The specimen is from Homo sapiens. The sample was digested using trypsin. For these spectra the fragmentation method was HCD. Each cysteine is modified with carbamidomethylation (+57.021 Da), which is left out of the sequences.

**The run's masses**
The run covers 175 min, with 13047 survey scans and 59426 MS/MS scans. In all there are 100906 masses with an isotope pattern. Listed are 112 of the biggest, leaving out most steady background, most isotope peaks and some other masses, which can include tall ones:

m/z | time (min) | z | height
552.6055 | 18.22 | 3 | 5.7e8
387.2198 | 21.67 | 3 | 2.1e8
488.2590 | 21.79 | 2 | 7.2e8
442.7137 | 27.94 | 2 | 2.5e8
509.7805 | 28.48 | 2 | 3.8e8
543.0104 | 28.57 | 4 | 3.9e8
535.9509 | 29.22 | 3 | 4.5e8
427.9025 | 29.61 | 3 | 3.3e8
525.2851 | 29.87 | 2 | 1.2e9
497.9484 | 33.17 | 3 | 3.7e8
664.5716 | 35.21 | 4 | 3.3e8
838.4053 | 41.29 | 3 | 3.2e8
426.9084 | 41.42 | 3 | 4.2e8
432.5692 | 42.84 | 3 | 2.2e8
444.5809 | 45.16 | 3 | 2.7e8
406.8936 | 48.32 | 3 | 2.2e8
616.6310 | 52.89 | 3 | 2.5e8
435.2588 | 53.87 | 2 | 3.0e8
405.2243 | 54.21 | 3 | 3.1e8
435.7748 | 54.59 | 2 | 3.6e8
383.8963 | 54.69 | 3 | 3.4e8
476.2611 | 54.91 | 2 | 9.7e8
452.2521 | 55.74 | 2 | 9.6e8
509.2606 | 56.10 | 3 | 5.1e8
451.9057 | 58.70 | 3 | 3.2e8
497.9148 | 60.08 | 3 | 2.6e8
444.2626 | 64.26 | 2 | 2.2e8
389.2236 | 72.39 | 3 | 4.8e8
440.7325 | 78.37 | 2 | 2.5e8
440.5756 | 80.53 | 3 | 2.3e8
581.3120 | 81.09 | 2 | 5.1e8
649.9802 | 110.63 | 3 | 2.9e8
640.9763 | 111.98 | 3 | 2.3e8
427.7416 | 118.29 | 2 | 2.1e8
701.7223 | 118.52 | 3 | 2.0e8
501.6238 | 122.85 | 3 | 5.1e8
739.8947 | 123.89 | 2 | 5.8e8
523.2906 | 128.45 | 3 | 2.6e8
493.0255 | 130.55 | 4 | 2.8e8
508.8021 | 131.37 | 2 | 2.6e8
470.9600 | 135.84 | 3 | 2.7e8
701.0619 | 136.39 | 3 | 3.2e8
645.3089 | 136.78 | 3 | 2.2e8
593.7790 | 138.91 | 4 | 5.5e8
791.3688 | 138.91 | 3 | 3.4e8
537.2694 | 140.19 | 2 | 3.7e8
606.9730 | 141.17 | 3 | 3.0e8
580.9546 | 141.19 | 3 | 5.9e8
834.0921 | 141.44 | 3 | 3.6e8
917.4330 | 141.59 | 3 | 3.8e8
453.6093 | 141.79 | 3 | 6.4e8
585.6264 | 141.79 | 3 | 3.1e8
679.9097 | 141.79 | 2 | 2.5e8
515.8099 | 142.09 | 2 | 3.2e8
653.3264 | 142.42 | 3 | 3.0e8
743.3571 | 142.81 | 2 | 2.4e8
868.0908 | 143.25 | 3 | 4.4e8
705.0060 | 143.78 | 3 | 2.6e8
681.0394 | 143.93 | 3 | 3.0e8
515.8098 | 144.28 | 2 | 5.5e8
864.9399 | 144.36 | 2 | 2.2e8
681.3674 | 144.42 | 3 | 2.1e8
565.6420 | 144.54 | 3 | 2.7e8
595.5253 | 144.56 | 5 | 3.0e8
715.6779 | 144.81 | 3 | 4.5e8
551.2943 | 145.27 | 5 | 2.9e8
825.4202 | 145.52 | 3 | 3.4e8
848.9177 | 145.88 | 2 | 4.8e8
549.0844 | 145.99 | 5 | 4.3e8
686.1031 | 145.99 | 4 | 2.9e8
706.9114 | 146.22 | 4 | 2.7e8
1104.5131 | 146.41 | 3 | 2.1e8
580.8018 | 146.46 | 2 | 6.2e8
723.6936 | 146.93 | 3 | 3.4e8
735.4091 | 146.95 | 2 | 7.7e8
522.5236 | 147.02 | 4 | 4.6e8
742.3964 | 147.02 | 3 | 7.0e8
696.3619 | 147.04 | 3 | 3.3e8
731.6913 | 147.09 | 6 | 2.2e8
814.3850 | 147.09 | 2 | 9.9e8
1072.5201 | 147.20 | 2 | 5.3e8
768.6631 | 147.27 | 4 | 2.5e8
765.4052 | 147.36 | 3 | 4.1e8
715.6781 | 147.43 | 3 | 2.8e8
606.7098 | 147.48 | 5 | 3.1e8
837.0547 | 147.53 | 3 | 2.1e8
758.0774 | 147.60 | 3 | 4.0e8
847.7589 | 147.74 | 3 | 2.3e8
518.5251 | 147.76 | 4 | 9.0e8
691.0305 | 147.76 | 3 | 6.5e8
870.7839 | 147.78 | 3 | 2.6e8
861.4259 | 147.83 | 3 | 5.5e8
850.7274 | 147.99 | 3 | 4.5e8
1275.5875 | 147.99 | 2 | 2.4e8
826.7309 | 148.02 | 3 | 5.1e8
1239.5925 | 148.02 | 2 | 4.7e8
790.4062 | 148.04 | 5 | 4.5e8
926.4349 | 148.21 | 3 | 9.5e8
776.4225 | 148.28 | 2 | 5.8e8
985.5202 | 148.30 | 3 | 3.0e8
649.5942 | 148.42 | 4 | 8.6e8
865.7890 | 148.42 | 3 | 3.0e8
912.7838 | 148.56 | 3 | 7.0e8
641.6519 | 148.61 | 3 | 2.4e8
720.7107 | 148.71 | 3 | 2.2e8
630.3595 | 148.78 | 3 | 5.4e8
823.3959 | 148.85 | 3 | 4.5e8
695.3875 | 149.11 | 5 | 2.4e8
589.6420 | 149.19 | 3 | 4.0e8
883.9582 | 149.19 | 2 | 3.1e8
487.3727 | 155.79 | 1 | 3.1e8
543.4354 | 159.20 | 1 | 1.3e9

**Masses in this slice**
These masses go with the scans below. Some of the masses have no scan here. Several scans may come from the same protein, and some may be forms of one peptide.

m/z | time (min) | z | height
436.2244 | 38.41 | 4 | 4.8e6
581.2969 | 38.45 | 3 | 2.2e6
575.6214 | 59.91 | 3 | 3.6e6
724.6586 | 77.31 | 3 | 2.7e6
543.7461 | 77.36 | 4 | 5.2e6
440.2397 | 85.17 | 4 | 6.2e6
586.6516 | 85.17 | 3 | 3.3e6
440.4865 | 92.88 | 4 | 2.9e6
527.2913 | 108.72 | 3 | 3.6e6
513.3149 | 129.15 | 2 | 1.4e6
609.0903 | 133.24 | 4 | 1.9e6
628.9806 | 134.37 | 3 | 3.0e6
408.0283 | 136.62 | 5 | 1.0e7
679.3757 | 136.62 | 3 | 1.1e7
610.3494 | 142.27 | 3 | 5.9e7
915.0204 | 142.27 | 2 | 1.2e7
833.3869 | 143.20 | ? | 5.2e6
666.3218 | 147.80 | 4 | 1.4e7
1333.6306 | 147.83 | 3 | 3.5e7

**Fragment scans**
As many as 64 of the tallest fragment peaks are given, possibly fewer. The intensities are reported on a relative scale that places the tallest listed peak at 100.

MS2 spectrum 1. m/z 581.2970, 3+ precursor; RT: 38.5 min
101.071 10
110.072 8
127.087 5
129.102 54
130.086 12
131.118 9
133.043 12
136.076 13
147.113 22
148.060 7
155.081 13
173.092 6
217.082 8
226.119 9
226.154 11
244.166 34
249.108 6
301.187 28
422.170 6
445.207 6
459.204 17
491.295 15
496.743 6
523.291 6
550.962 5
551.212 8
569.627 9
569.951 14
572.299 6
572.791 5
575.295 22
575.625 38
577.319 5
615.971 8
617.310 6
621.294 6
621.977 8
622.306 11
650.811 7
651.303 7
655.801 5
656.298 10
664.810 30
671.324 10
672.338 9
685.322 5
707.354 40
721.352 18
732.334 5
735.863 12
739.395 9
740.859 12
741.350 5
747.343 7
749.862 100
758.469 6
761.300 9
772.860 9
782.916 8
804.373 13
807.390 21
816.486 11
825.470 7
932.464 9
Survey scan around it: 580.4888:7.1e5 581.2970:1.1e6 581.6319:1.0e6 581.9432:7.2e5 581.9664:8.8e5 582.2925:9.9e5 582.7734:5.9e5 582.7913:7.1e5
Ion assignments: {"147.113": "y1", "244.166": "y2", "301.187": "y3", "491.295": "y10²⁺", "577.319": "y12²⁺", "761.300": "b7", "459.204": "b8²⁺", "621.294": "b12²⁺", "664.810": "b13²⁺", "721.352": "b14²⁺", "749.862": "b15²⁺", "129.102": "y1-H2O", "130.086": "y1-NH3", "226.154": "y2-H2O", "739.395": "y15-NH3²⁺", "782.916": "y16-NH3²⁺", "655.801": "b13-H2O²⁺", "656.298": "b13-NH3²⁺", "740.859": "b15-H2O²⁺", "741.350": "b15-NH3²⁺", "133.043": "a1", "575.295": "prec-H2O³⁺", "575.625": "prec-NH3³⁺", "127.087": "internal GP-CO", "155.081": "internal GP", "101.071": "immonium Q"}
Matches:
#1 CSGQRGDRGPIGSIGPK (prob. 0.99)
Protein: Collagen alpha-3(VI) chain (COL6A3, P12111)

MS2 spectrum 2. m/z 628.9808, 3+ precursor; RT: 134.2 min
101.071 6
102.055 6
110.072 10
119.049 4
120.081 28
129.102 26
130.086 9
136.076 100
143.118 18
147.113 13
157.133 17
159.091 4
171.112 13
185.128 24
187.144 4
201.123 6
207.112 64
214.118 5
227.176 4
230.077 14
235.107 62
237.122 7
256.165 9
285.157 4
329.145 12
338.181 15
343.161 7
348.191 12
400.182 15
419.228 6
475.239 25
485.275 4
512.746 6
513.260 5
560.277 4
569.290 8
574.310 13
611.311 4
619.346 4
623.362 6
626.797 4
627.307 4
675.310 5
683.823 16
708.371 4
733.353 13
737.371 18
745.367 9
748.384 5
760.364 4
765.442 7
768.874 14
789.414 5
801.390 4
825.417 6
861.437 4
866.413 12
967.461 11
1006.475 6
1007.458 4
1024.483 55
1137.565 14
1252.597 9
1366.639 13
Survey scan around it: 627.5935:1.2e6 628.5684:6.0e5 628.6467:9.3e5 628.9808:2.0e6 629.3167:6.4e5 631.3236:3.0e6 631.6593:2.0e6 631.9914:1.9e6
Ion assignments: no ion series assigned
Matches: no confident match

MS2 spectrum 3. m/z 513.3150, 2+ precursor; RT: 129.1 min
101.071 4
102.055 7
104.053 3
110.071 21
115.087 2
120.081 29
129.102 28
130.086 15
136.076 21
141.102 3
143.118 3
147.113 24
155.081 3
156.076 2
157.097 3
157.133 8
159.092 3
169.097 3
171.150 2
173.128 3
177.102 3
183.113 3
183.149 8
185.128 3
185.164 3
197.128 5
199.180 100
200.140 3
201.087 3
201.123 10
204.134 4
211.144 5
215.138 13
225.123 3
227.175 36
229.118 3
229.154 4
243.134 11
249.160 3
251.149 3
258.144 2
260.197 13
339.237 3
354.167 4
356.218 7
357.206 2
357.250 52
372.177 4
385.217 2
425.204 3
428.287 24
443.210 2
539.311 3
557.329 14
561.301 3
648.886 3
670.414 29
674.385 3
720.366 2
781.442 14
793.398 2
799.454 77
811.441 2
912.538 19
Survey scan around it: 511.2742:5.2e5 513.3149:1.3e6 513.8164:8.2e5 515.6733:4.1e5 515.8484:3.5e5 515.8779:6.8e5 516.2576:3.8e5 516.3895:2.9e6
Ion assignments: {"147.113": "y1", "260.197": "y2", "357.250": "y3", "428.287": "y4", "557.329": "y5", "670.414": "y6", "799.454": "y7", "912.538": "y8", "227.175": "b2", "356.218": "b3", "129.102": "y1-H2O", "130.086": "y1-NH3", "339.237": "y3-H2O", "781.442": "y7-H2O", "199.180": "a2", "141.102": "internal AP-CO", "169.097": "internal AP", "183.149": "internal PL-CO", "201.087": "internal EA", "211.144": "internal PL", "215.138": "internal LE-CO", "225.123": "internal LE-H2O", "243.134": "internal LE", "354.167": "internal ELE-H2O", "372.177": "internal ELE", "443.210": "internal ELEA", "102.055": "immonium E"}
Matches:
#1 LLELEAPLK (prob. 0.99)
Protein: Serine/threonine-protein phosphatase PP1-beta catalytic subunit (PPP1CB, P62140) (or a close relative)

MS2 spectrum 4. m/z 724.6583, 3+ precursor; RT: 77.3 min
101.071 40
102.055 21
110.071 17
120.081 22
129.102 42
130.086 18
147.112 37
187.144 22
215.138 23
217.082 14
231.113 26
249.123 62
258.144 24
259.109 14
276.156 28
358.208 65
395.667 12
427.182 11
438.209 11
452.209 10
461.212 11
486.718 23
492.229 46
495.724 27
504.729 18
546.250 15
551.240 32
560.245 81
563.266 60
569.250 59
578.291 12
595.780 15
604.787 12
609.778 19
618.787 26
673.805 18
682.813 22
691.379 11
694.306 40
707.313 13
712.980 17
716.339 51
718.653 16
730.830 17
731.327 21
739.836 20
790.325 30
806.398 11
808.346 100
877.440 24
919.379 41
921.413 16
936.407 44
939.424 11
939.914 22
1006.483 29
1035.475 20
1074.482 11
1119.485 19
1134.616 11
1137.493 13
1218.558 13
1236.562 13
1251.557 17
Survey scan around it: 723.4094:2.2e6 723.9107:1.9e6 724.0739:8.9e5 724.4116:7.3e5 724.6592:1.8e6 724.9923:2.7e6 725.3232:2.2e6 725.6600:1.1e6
Ion assignments: {"147.112": "y1", "276.156": "y2", "492.229": "y4", "563.266": "y5", "694.306": "y6", "936.407": "y8", "1035.475": "y9", "1251.557": "y11", "921.413": "b7", "461.212": "b7²⁺", "504.729": "b8²⁺", "1137.493": "b9", "569.250": "b9²⁺", "1236.562": "b10", "618.787": "b10²⁺", "682.813": "b11²⁺", "739.836": "b12²⁺", "129.102": "y1-H2O", "130.086": "y1-NH3", "258.144": "y2-H2O", "919.379": "y8-NH3", "939.424": "y16-H2O²⁺", "259.109": "b2-H2O", "790.325": "b6-H2O", "395.667": "b6-H2O²⁺", "452.209": "b7-H2O²⁺", "495.724": "b8-H2O²⁺", "1119.485": "b9-H2O", "560.245": "b9-H2O²⁺", "1218.558": "b10-H2O", "609.778": "b10-H2O²⁺", "673.805": "b11-H2O²⁺", "730.830": "b12-H2O²⁺", "731.327": "b12-NH3²⁺", "939.914": "b16-H2O²⁺", "102.055": "a1", "249.123": "a2", "718.653": "prec-H2O³⁺", "217.082": "internal SE", "101.071": "immonium Q", "110.071": "immonium H", "120.081": "immonium F"}
Matches:
#1 EFQEHHLSEVQNMASEEK (prob. 0.99)
Protein: Isocitrate dehydrogenase [NAD] subunit beta, mitochondrial (IDH3B, O43837)

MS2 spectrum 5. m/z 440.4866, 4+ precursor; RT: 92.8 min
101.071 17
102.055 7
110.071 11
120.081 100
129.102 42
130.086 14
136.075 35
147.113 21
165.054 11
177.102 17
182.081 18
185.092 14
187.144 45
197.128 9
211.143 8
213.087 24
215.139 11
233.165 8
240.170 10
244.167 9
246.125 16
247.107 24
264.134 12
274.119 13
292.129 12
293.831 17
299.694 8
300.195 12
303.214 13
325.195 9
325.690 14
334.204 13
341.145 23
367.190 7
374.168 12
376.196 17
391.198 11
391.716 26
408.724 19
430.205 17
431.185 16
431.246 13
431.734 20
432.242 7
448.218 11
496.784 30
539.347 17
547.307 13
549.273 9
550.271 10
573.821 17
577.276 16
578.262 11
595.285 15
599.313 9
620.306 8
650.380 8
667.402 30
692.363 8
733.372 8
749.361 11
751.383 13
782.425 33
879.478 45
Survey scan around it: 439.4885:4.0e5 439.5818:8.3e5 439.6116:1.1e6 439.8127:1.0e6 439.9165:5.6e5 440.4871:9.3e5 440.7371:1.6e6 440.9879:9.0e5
Ion assignments: {"147.113": "y1", "303.214": "y2", "667.402": "y5", "334.204": "y5²⁺", "782.425": "y6", "391.716": "y6²⁺", "879.478": "y7", "293.831": "y7³⁺", "496.784": "y8²⁺", "547.307": "y9²⁺", "292.129": "b2", "391.198": "b3", "448.218": "b4", "595.285": "b5", "129.102": "y1-H2O", "130.086": "y1-NH3", "325.690": "y5-NH3²⁺", "573.821": "y10-H2O²⁺", "274.119": "b2-H2O", "374.168": "b3-NH3", "430.205": "b4-H2O", "577.276": "b5-H2O", "578.262": "b5-NH3", "749.361": "b7-H2O", "101.071": "a1", "264.134": "a2", "185.092": "internal PN[Deamidated]-CO", "187.144": "internal TL-CO", "197.128": "internal TL-H2O", "211.143": "internal LP", "213.087": "internal PN[Deamidated]", "215.139": "internal TL", "341.145": "internal PN[Deamidated]Q", "733.372": "internal PN[Deamidated]QVHR", "110.071": "immonium H", "120.081": "immonium F", "136.075": "immonium Y"}
Matches:
#1 QYVGFATLPN[Deamidated]QVHRK (prob. 0.99)
Protein: Septin-5 (SEPTIN5, Q99719)

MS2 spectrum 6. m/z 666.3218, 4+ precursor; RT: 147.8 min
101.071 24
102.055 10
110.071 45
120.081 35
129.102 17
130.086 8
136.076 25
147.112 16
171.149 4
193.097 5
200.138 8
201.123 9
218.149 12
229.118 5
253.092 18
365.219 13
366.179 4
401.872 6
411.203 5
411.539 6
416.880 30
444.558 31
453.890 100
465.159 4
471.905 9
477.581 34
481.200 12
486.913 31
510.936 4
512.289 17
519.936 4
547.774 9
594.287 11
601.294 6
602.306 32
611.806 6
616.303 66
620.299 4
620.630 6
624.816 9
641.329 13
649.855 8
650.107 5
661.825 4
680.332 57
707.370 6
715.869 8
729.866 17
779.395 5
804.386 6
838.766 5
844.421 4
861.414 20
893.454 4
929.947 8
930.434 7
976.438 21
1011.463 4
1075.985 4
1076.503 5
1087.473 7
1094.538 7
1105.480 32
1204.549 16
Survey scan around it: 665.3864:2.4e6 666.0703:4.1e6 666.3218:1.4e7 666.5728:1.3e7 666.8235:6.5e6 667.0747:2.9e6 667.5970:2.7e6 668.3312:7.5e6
Ion assignments: {"147.112": "y1", "218.149": "y2", "365.219": "y3", "512.289": "y4", "641.329": "y5", "804.386": "y6", "861.414": "y7", "976.438": "y8", "1105.480": "y9", "1204.549": "y10", "253.092": "b2", "366.179": "b3", "481.200": "b4", "594.287": "b5", "707.370": "b6", "1094.538": "b9", "547.774": "b9²⁺", "616.303": "b10²⁺", "411.203": "b10³⁺", "680.332": "b11²⁺", "453.890": "b11³⁺", "729.866": "b12²⁺", "486.913": "b12³⁺", "779.395": "b13²⁺", "519.936": "b13³⁺", "601.294": "b15³⁺", "929.947": "b16²⁺", "620.299": "b16³⁺", "129.102": "y1-H2O", "130.086": "y1-NH3", "200.138": "y2-H2O", "201.123": "y2-NH3", "1087.473": "y9-H2O", "661.825": "prec-H2O⁴⁺", "229.118": "internal DL", "465.159": "internal EDGY", "101.071": "immonium Q", "102.055": "immonium E", "110.071": "immonium H", "120.081": "immonium F", "136.076": "immonium Y", "411.539": "b10³⁺ iso1", "620.630": "b16³⁺ iso1"}
Matches:
#1 HDLDLICRAHQVVEDGYEFFAK (prob. 0.99)
Protein: Serine/threonine-protein phosphatase PP1-beta catalytic subunit (PPP1CB, P62140) (or a close relative)

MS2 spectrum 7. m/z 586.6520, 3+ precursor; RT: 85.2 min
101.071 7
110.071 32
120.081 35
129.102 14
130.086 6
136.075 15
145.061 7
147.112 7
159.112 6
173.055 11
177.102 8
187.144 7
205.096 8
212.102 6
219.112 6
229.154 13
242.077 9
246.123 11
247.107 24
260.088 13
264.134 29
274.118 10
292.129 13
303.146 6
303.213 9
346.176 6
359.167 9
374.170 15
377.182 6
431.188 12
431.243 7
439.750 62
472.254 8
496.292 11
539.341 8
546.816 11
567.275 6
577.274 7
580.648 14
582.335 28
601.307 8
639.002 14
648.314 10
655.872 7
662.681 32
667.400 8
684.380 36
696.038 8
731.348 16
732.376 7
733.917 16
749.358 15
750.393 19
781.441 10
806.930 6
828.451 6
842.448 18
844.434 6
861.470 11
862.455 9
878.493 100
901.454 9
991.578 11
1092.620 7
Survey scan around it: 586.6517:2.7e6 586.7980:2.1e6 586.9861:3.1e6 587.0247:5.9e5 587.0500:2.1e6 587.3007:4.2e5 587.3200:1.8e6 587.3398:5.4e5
Compared with scan 5, the neutral mass is about 0.98 Da lighter. Recurring here: that scan's b2, y1, y2 and y5. Shifted by that mass, divided by the ion's charge: scan 5's y6 to 781.441, y7 to 878.493, y8²⁺ to 496.292, y9²⁺ to 546.816.
Ion assignments: {"147.112": "y1", "303.213": "y2", "539.341": "y4", "667.400": "y5", "781.441": "y6", "878.493": "y7", "439.750": "y7²⁺", "991.578": "y8", "496.292": "y8²⁺", "1092.620": "y9", "546.816": "y9²⁺", "582.335": "y10²⁺", "655.872": "y11²⁺", "684.380": "y12²⁺", "733.917": "y13²⁺", "292.129": "b2", "129.102": "y1-H2O", "130.086": "y1-NH3", "861.470": "y7-NH3", "806.930": "y14-NH3²⁺", "274.118": "b2-H2O", "374.170": "b3-NH3", "431.188": "b4-NH3", "577.274": "b5-H2O", "648.314": "b6-H2O", "749.358": "b7-H2O", "101.071": "a1", "264.134": "a2", "580.648": "prec-H2O³⁺", "177.102": "internal GF-CO", "205.096": "internal GF", "212.102": "internal PN", "219.112": "internal FA", "377.182": "internal GFAT", "110.071": "immonium H", "120.081": "immonium F", "136.075": "immonium Y"}
Matches:
#1 QYVGFATLPNQVHRK (prob. 0.99)
Protein: Septin-5 (SEPTIN5, Q99719)

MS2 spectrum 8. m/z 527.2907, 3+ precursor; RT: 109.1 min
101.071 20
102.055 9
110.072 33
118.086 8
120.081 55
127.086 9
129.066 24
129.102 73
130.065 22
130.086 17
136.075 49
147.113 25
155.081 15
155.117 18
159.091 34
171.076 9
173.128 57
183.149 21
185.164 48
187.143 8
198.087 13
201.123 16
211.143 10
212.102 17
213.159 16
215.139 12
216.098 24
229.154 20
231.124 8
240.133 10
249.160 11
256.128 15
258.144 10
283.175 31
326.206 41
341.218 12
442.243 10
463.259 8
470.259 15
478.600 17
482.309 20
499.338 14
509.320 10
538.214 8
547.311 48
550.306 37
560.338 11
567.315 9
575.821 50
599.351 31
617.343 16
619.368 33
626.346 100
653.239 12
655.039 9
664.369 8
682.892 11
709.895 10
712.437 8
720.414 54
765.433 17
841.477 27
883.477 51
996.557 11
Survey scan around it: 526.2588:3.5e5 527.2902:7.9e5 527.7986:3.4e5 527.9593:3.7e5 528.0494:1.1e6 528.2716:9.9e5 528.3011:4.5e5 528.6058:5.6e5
Ion assignments: {"147.113": "y1", "709.895": "y14²⁺", "256.128": "b3", "129.102": "y1-H2O", "130.086": "y1-NH3", "283.175": "y3-H2O", "567.315": "y11-H2O²⁺", "102.055": "immonium E"}
Matches:
#1 TGPLGRKGEPGEPGPK at M+3 (prob. 0.35)
Protein: Collagen alpha-3(VI) chain (COL6A3, P12111), if the peptide is right

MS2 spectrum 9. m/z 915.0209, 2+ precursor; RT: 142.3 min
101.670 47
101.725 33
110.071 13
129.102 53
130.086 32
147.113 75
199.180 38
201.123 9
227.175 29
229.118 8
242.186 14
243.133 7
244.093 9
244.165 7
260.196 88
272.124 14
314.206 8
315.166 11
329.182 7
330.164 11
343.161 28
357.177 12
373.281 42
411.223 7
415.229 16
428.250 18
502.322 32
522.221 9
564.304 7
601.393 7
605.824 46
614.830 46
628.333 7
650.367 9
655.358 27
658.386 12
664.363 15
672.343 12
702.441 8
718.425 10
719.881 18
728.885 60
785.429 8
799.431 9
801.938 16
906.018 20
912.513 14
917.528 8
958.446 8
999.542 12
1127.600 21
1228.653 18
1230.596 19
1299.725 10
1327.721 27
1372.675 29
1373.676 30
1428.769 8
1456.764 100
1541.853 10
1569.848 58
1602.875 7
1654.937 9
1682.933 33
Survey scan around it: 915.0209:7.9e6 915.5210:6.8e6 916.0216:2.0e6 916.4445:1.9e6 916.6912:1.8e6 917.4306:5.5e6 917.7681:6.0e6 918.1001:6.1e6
Ion assignments: {"147.113": "y1", "260.196": "y2", "373.281": "y3", "502.322": "y4", "601.393": "y5", "702.441": "y6", "917.528": "y8", "658.386": "y11²⁺", "1602.875": "y14", "801.938": "y14²⁺", "227.175": "b2", "314.206": "b3", "799.431": "b7", "912.513": "b8", "999.542": "b9", "1127.600": "b10", "564.304": "b10²⁺", "1228.653": "b11", "614.830": "b11²⁺", "1327.721": "b12", "664.363": "b12²⁺", "1456.764": "b13", "728.885": "b13²⁺", "1569.848": "b14", "785.429": "b14²⁺", "1682.933": "b15", "129.102": "y1-H2O", "130.086": "y1-NH3", "242.186": "y2-H2O", "605.824": "b11-H2O²⁺", "655.358": "b12-H2O²⁺", "719.881": "b13-H2O²⁺", "199.180": "a2", "1299.725": "a12", "1428.769": "a13", "1541.853": "a14", "1654.937": "a15", "906.018": "prec-H2O²⁺", "201.123": "internal LS", "229.118": "internal VE", "243.133": "internal EI", "329.182": "internal ISQ", "330.164": "internal TVE"}
Matches:
#1 LLSAEERISQTVEILK (prob. 0.98)
Protein: Septin-5 (SEPTIN5, Q99719)

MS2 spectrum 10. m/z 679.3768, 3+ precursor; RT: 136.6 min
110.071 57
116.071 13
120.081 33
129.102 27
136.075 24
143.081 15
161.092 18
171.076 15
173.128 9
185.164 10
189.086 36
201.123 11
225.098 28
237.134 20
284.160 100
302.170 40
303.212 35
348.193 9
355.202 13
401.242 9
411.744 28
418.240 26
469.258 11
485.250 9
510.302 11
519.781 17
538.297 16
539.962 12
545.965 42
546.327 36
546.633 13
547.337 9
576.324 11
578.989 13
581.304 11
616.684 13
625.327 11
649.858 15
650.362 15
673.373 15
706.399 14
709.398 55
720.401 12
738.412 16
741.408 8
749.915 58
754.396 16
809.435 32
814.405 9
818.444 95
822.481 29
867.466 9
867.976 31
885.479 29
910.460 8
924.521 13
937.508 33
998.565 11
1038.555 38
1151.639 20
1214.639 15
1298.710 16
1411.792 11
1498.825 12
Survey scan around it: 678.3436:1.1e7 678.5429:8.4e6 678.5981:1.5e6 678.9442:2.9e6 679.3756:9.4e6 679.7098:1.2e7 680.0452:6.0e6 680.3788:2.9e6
Ion assignments: {"303.212": "y2", "418.240": "y3", "709.398": "y5", "355.202": "y5²⁺", "822.481": "y6", "411.744": "y6²⁺", "937.508": "y7", "469.258": "y7²⁺", "1038.555": "y8", "519.781": "y8²⁺", "1151.639": "y9", "576.324": "y9²⁺", "1298.710": "y10", "649.858": "y10²⁺", "1411.792": "y11", "706.399": "y11²⁺", "1498.825": "y12", "749.915": "y12²⁺", "818.444": "y13²⁺", "867.976": "y14²⁺", "578.989": "y14³⁺", "924.521": "y15²⁺", "616.684": "y15³⁺", "650.362": "y16³⁺", "189.086": "b2", "302.170": "b3", "401.242": "b4", "538.297": "b5", "625.327": "b6", "738.412": "b7", "885.479": "b8", "998.565": "b9", "1214.639": "b11", "129.102": "y1-H2O", "741.408": "y12-NH3²⁺", "809.435": "y13-H2O²⁺", "171.076": "b2-H2O", "284.160": "b3-H2O", "720.401": "b7-H2O", "161.092": "a2", "510.302": "a5", "673.373": "prec-H2O³⁺", "173.128": "internal SL-CO", "201.123": "internal SL", "225.098": "internal HS", "237.134": "internal VH", "348.193": "internal SLF", "485.250": "internal HSLF", "110.071": "immonium H", "120.081": "immonium F", "136.075": "immonium Y"}
Matches:
#1 STLVHSLFLTDLYKDRK (prob. 0.99)
Protein: Septin-5 (SEPTIN5, Q99719)

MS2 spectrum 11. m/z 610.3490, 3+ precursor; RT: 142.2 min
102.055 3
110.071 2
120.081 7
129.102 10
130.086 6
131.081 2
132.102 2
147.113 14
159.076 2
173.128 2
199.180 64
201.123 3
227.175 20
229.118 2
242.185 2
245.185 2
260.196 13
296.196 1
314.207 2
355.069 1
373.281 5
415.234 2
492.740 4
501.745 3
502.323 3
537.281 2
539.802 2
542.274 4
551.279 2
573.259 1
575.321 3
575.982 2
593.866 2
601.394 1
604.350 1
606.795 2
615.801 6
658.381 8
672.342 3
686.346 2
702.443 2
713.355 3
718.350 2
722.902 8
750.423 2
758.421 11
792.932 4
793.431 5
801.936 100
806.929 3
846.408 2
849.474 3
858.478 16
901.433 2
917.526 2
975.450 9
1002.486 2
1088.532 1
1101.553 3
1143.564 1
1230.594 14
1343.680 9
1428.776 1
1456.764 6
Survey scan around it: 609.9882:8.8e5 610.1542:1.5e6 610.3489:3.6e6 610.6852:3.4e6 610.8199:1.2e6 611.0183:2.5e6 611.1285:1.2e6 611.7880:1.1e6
The same neutral mass as scan 9, in a different charge state and at about the same time. Recurring here: that scan's y2, y3, y4, y5, y6, y8, y11²⁺ and y14²⁺.
Ion assignments: {"147.113": "y1", "260.196": "y2", "373.281": "y3", "502.323": "y4", "601.394": "y5", "702.443": "y6", "917.526": "y8", "593.866": "y10²⁺", "658.381": "y11²⁺", "722.902": "y12²⁺", "758.421": "y13²⁺", "801.936": "y14²⁺", "858.478": "y15²⁺", "227.175": "b2", "314.207": "b3", "1456.764": "b13", "129.102": "y1-H2O", "130.086": "y1-NH3", "242.185": "y2-H2O", "792.932": "y14-H2O²⁺", "793.431": "y14-NH3²⁺", "849.474": "y15-H2O²⁺", "296.196": "b3-H2O", "199.180": "a2", "604.350": "prec-H2O³⁺", "131.081": "internal SA-CO", "159.076": "internal SA", "173.128": "internal LS-CO", "201.123": "internal LS", "229.118": "internal VE", "102.055": "immonium E"}
Matches:
#1 LLSAEERISQTVEILK (prob. 0.99)
Protein: Septin-5 (SEPTIN5, Q99719)

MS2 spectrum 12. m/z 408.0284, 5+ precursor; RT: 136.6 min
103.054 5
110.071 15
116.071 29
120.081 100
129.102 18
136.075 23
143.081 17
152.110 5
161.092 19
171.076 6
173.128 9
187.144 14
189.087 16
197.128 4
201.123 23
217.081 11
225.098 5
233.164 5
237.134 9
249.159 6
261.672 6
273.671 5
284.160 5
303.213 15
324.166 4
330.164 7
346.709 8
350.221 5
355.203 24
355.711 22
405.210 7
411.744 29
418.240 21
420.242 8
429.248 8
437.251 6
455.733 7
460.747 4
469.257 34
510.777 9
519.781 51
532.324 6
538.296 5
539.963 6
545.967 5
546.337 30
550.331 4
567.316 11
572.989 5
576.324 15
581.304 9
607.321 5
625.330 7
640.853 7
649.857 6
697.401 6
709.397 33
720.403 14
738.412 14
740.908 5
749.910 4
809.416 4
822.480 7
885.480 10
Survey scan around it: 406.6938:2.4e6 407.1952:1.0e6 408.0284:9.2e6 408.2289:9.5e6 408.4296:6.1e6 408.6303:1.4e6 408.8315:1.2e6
The same neutral mass as scan 10, in a different charge state and at about the same time. Recurring here: scan 10's y5²⁺, y6, y6²⁺, y7²⁺, y8²⁺, y9²⁺, y10²⁺ and y12²⁺.
Ion assignments: {"303.213": "y2", "152.110": "y2²⁺", "418.240": "y3", "546.337": "y4", "273.671": "y4²⁺", "709.397": "y5", "355.203": "y5²⁺", "237.134": "y5³⁺", "822.480": "y6", "411.744": "y6²⁺", "469.257": "y7²⁺", "519.781": "y8²⁺", "576.324": "y9²⁺", "649.857": "y10²⁺", "749.910": "y12²⁺", "545.967": "y13³⁺", "189.087": "b2", "538.296": "b5", "625.330": "b6", "738.412": "b7", "885.480": "b8", "129.102": "y1-H2O", "460.747": "y7-NH3²⁺", "510.777": "y8-H2O²⁺", "567.316": "y9-H2O²⁺", "640.853": "y10-H2O²⁺", "740.908": "y12-H2O²⁺", "171.076": "b2-H2O", "284.160": "b3-H2O", "607.321": "b6-H2O", "720.403": "b7-H2O", "161.092": "a2", "173.128": "internal SL-CO", "201.123": "internal SL", "217.081": "internal TD", "225.098": "internal HS", "324.166": "internal VHS", "330.164": "internal LTD", "437.251": "internal LVHS", "110.071": "immonium H", "120.081": "immonium F", "136.075": "immonium Y"}
Matches:
#1 STLVHSLFLTDLYKDRK (prob. 0.99)
Protein: Septin-5 (SEPTIN5, Q99719)

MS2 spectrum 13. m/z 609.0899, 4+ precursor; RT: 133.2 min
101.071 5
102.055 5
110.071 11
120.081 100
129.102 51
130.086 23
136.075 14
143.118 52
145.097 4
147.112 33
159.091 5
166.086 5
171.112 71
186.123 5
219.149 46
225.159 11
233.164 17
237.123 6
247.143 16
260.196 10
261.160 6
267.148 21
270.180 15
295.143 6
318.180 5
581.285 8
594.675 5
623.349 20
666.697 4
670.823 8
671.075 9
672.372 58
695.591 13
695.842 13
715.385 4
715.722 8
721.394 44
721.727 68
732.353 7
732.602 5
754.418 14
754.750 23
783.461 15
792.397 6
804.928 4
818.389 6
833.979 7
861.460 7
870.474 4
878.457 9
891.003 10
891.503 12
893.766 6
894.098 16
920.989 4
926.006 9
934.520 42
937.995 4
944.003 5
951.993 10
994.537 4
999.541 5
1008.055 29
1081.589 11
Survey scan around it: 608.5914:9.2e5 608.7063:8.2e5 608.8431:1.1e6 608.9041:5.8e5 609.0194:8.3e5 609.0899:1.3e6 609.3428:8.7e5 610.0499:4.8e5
Ion assignments: {"147.112": "y1", "260.196": "y2", "783.461": "y14²⁺", "833.979": "y15²⁺", "891.003": "y16²⁺", "934.520": "y17²⁺", "623.349": "y17³⁺", "1008.055": "y18²⁺", "672.372": "y18³⁺", "1081.589": "y19²⁺", "721.394": "y19³⁺", "754.418": "y20³⁺", "171.112": "b2", "270.180": "b3", "129.102": "y1-H2O", "130.086": "y1-NH3", "926.006": "y17-NH3²⁺", "999.541": "y18-NH3²⁺", "143.118": "a2", "219.149": "internal VF-CO", "247.143": "internal VF", "267.148": "internal FF-CO", "295.143": "internal FF", "318.180": "internal AVF", "101.071": "immonium Q", "102.055": "immonium E", "120.081": "immonium F", "721.727": "y19³⁺ iso1", "754.750": "y20³⁺ iso1", "891.503": "y16²⁺ iso1"}
Matches:
#1 VAVFFSNTPTRASPQLREAVLK at M+2 (prob. 0.90)
Protein: Collagen alpha-3(VI) chain (COL6A3, P12111)

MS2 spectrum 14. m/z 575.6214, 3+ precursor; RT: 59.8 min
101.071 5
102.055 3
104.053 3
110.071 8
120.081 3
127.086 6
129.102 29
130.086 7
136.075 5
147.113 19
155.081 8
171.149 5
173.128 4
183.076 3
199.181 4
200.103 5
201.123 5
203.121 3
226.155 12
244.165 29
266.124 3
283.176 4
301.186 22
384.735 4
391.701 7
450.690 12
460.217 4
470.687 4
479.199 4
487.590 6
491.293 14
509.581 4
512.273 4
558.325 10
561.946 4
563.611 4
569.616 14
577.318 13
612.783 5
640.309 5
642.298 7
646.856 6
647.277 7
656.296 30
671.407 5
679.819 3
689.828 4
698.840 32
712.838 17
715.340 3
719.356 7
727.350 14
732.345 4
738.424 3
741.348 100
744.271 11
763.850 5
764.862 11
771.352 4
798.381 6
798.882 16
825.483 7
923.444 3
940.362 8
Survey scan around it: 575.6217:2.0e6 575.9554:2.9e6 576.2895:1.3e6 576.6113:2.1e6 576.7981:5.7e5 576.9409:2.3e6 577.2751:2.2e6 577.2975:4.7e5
Ion assignments: {"147.113": "y1", "244.165": "y2", "301.186": "y3", "558.325": "y6", "671.407": "y7", "384.735": "y8²⁺", "825.483": "y9", "491.293": "y10²⁺", "577.318": "y12²⁺", "744.271": "b7", "450.690": "b8²⁺", "479.199": "b9²⁺", "612.783": "b12²⁺", "656.296": "b13²⁺", "712.838": "b14²⁺", "741.348": "b15²⁺", "129.102": "y1-H2O", "130.086": "y1-NH3", "226.155": "y2-H2O", "283.176": "y3-H2O", "646.856": "y13-NH3²⁺", "940.362": "b9-NH3", "470.687": "b9-NH3²⁺", "732.345": "b15-H2O²⁺", "569.616": "prec-H2O³⁺", "127.086": "internal GP-CO", "155.081": "internal GP", "173.128": "internal SI-CO", "201.123": "internal SI"}
Matches:
#1 CSGQ[Ammonia-loss]RGDRGPIGSIGPK (prob. 0.50)
Protein: Collagen alpha-3(VI) chain (COL6A3, P12111), if the peptide is right

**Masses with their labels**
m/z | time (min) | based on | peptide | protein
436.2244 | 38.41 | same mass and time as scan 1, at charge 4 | CSGQRGDRGPIGSIGPK | COL6A3
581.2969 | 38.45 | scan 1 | CSGQRGDRGPIGSIGPK | COL6A3
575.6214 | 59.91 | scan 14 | CSGQ[Ammonia-loss]RGDRGPIGSIGPK (only a guess) | COL6A3, if the peptide is right
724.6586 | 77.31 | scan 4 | EFQEHHLSEVQNMASEEK | IDH3B
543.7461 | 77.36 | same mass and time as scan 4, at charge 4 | EFQEHHLSEVQNMASEEK | IDH3B
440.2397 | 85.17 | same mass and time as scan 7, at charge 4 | QYVGFATLPNQVHRK | SEPTIN5
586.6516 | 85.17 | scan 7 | QYVGFATLPNQVHRK | SEPTIN5
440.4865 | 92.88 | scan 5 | QYVGFATLPN[Deamidated]QVHRK | SEPTIN5
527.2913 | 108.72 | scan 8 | TGPLGRKGEPGEPGPK at M+3 (only a guess) | COL6A3, if the peptide is right
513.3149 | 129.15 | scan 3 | LLELEAPLK | PPP1CB (or a close relative)
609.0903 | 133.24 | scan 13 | VAVFFSNTPTRASPQLREAVLK at M+2 | COL6A3
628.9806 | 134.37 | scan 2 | unassigned | -
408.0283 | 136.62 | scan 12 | STLVHSLFLTDLYKDRK | SEPTIN5
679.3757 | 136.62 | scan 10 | STLVHSLFLTDLYKDRK | SEPTIN5
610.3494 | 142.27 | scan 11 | LLSAEERISQTVEILK | SEPTIN5
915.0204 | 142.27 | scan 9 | LLSAEERISQTVEILK | SEPTIN5
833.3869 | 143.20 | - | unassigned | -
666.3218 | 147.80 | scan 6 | HDLDLICRAHQVVEDGYEFFAK | PPP1CB (or a close relative)
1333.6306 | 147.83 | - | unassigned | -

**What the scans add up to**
- Scans 1 and 13: 2 peptides of Collagen alpha-3(VI) chain (COL6A3, P12111). These scans cover residues 2036-2052 and 2511-2532 of its 3177 residues. Scans 8 and 14 may belong here too.
- Scans 3 and 6: 2 peptides of Serine/threonine-protein phosphatase PP1-beta catalytic subunit (PPP1CB, P62140). These scans cover residues 51-59 and 238-259 of its 327 residues. Each could also come from a close relative.
- Scans 5, 7, 9, 10, 11 and 12: 3 peptides of Septin-5 (SEPTIN5, Q99719). These scans cover residues 23-37 and 58-90 of its 369 residues.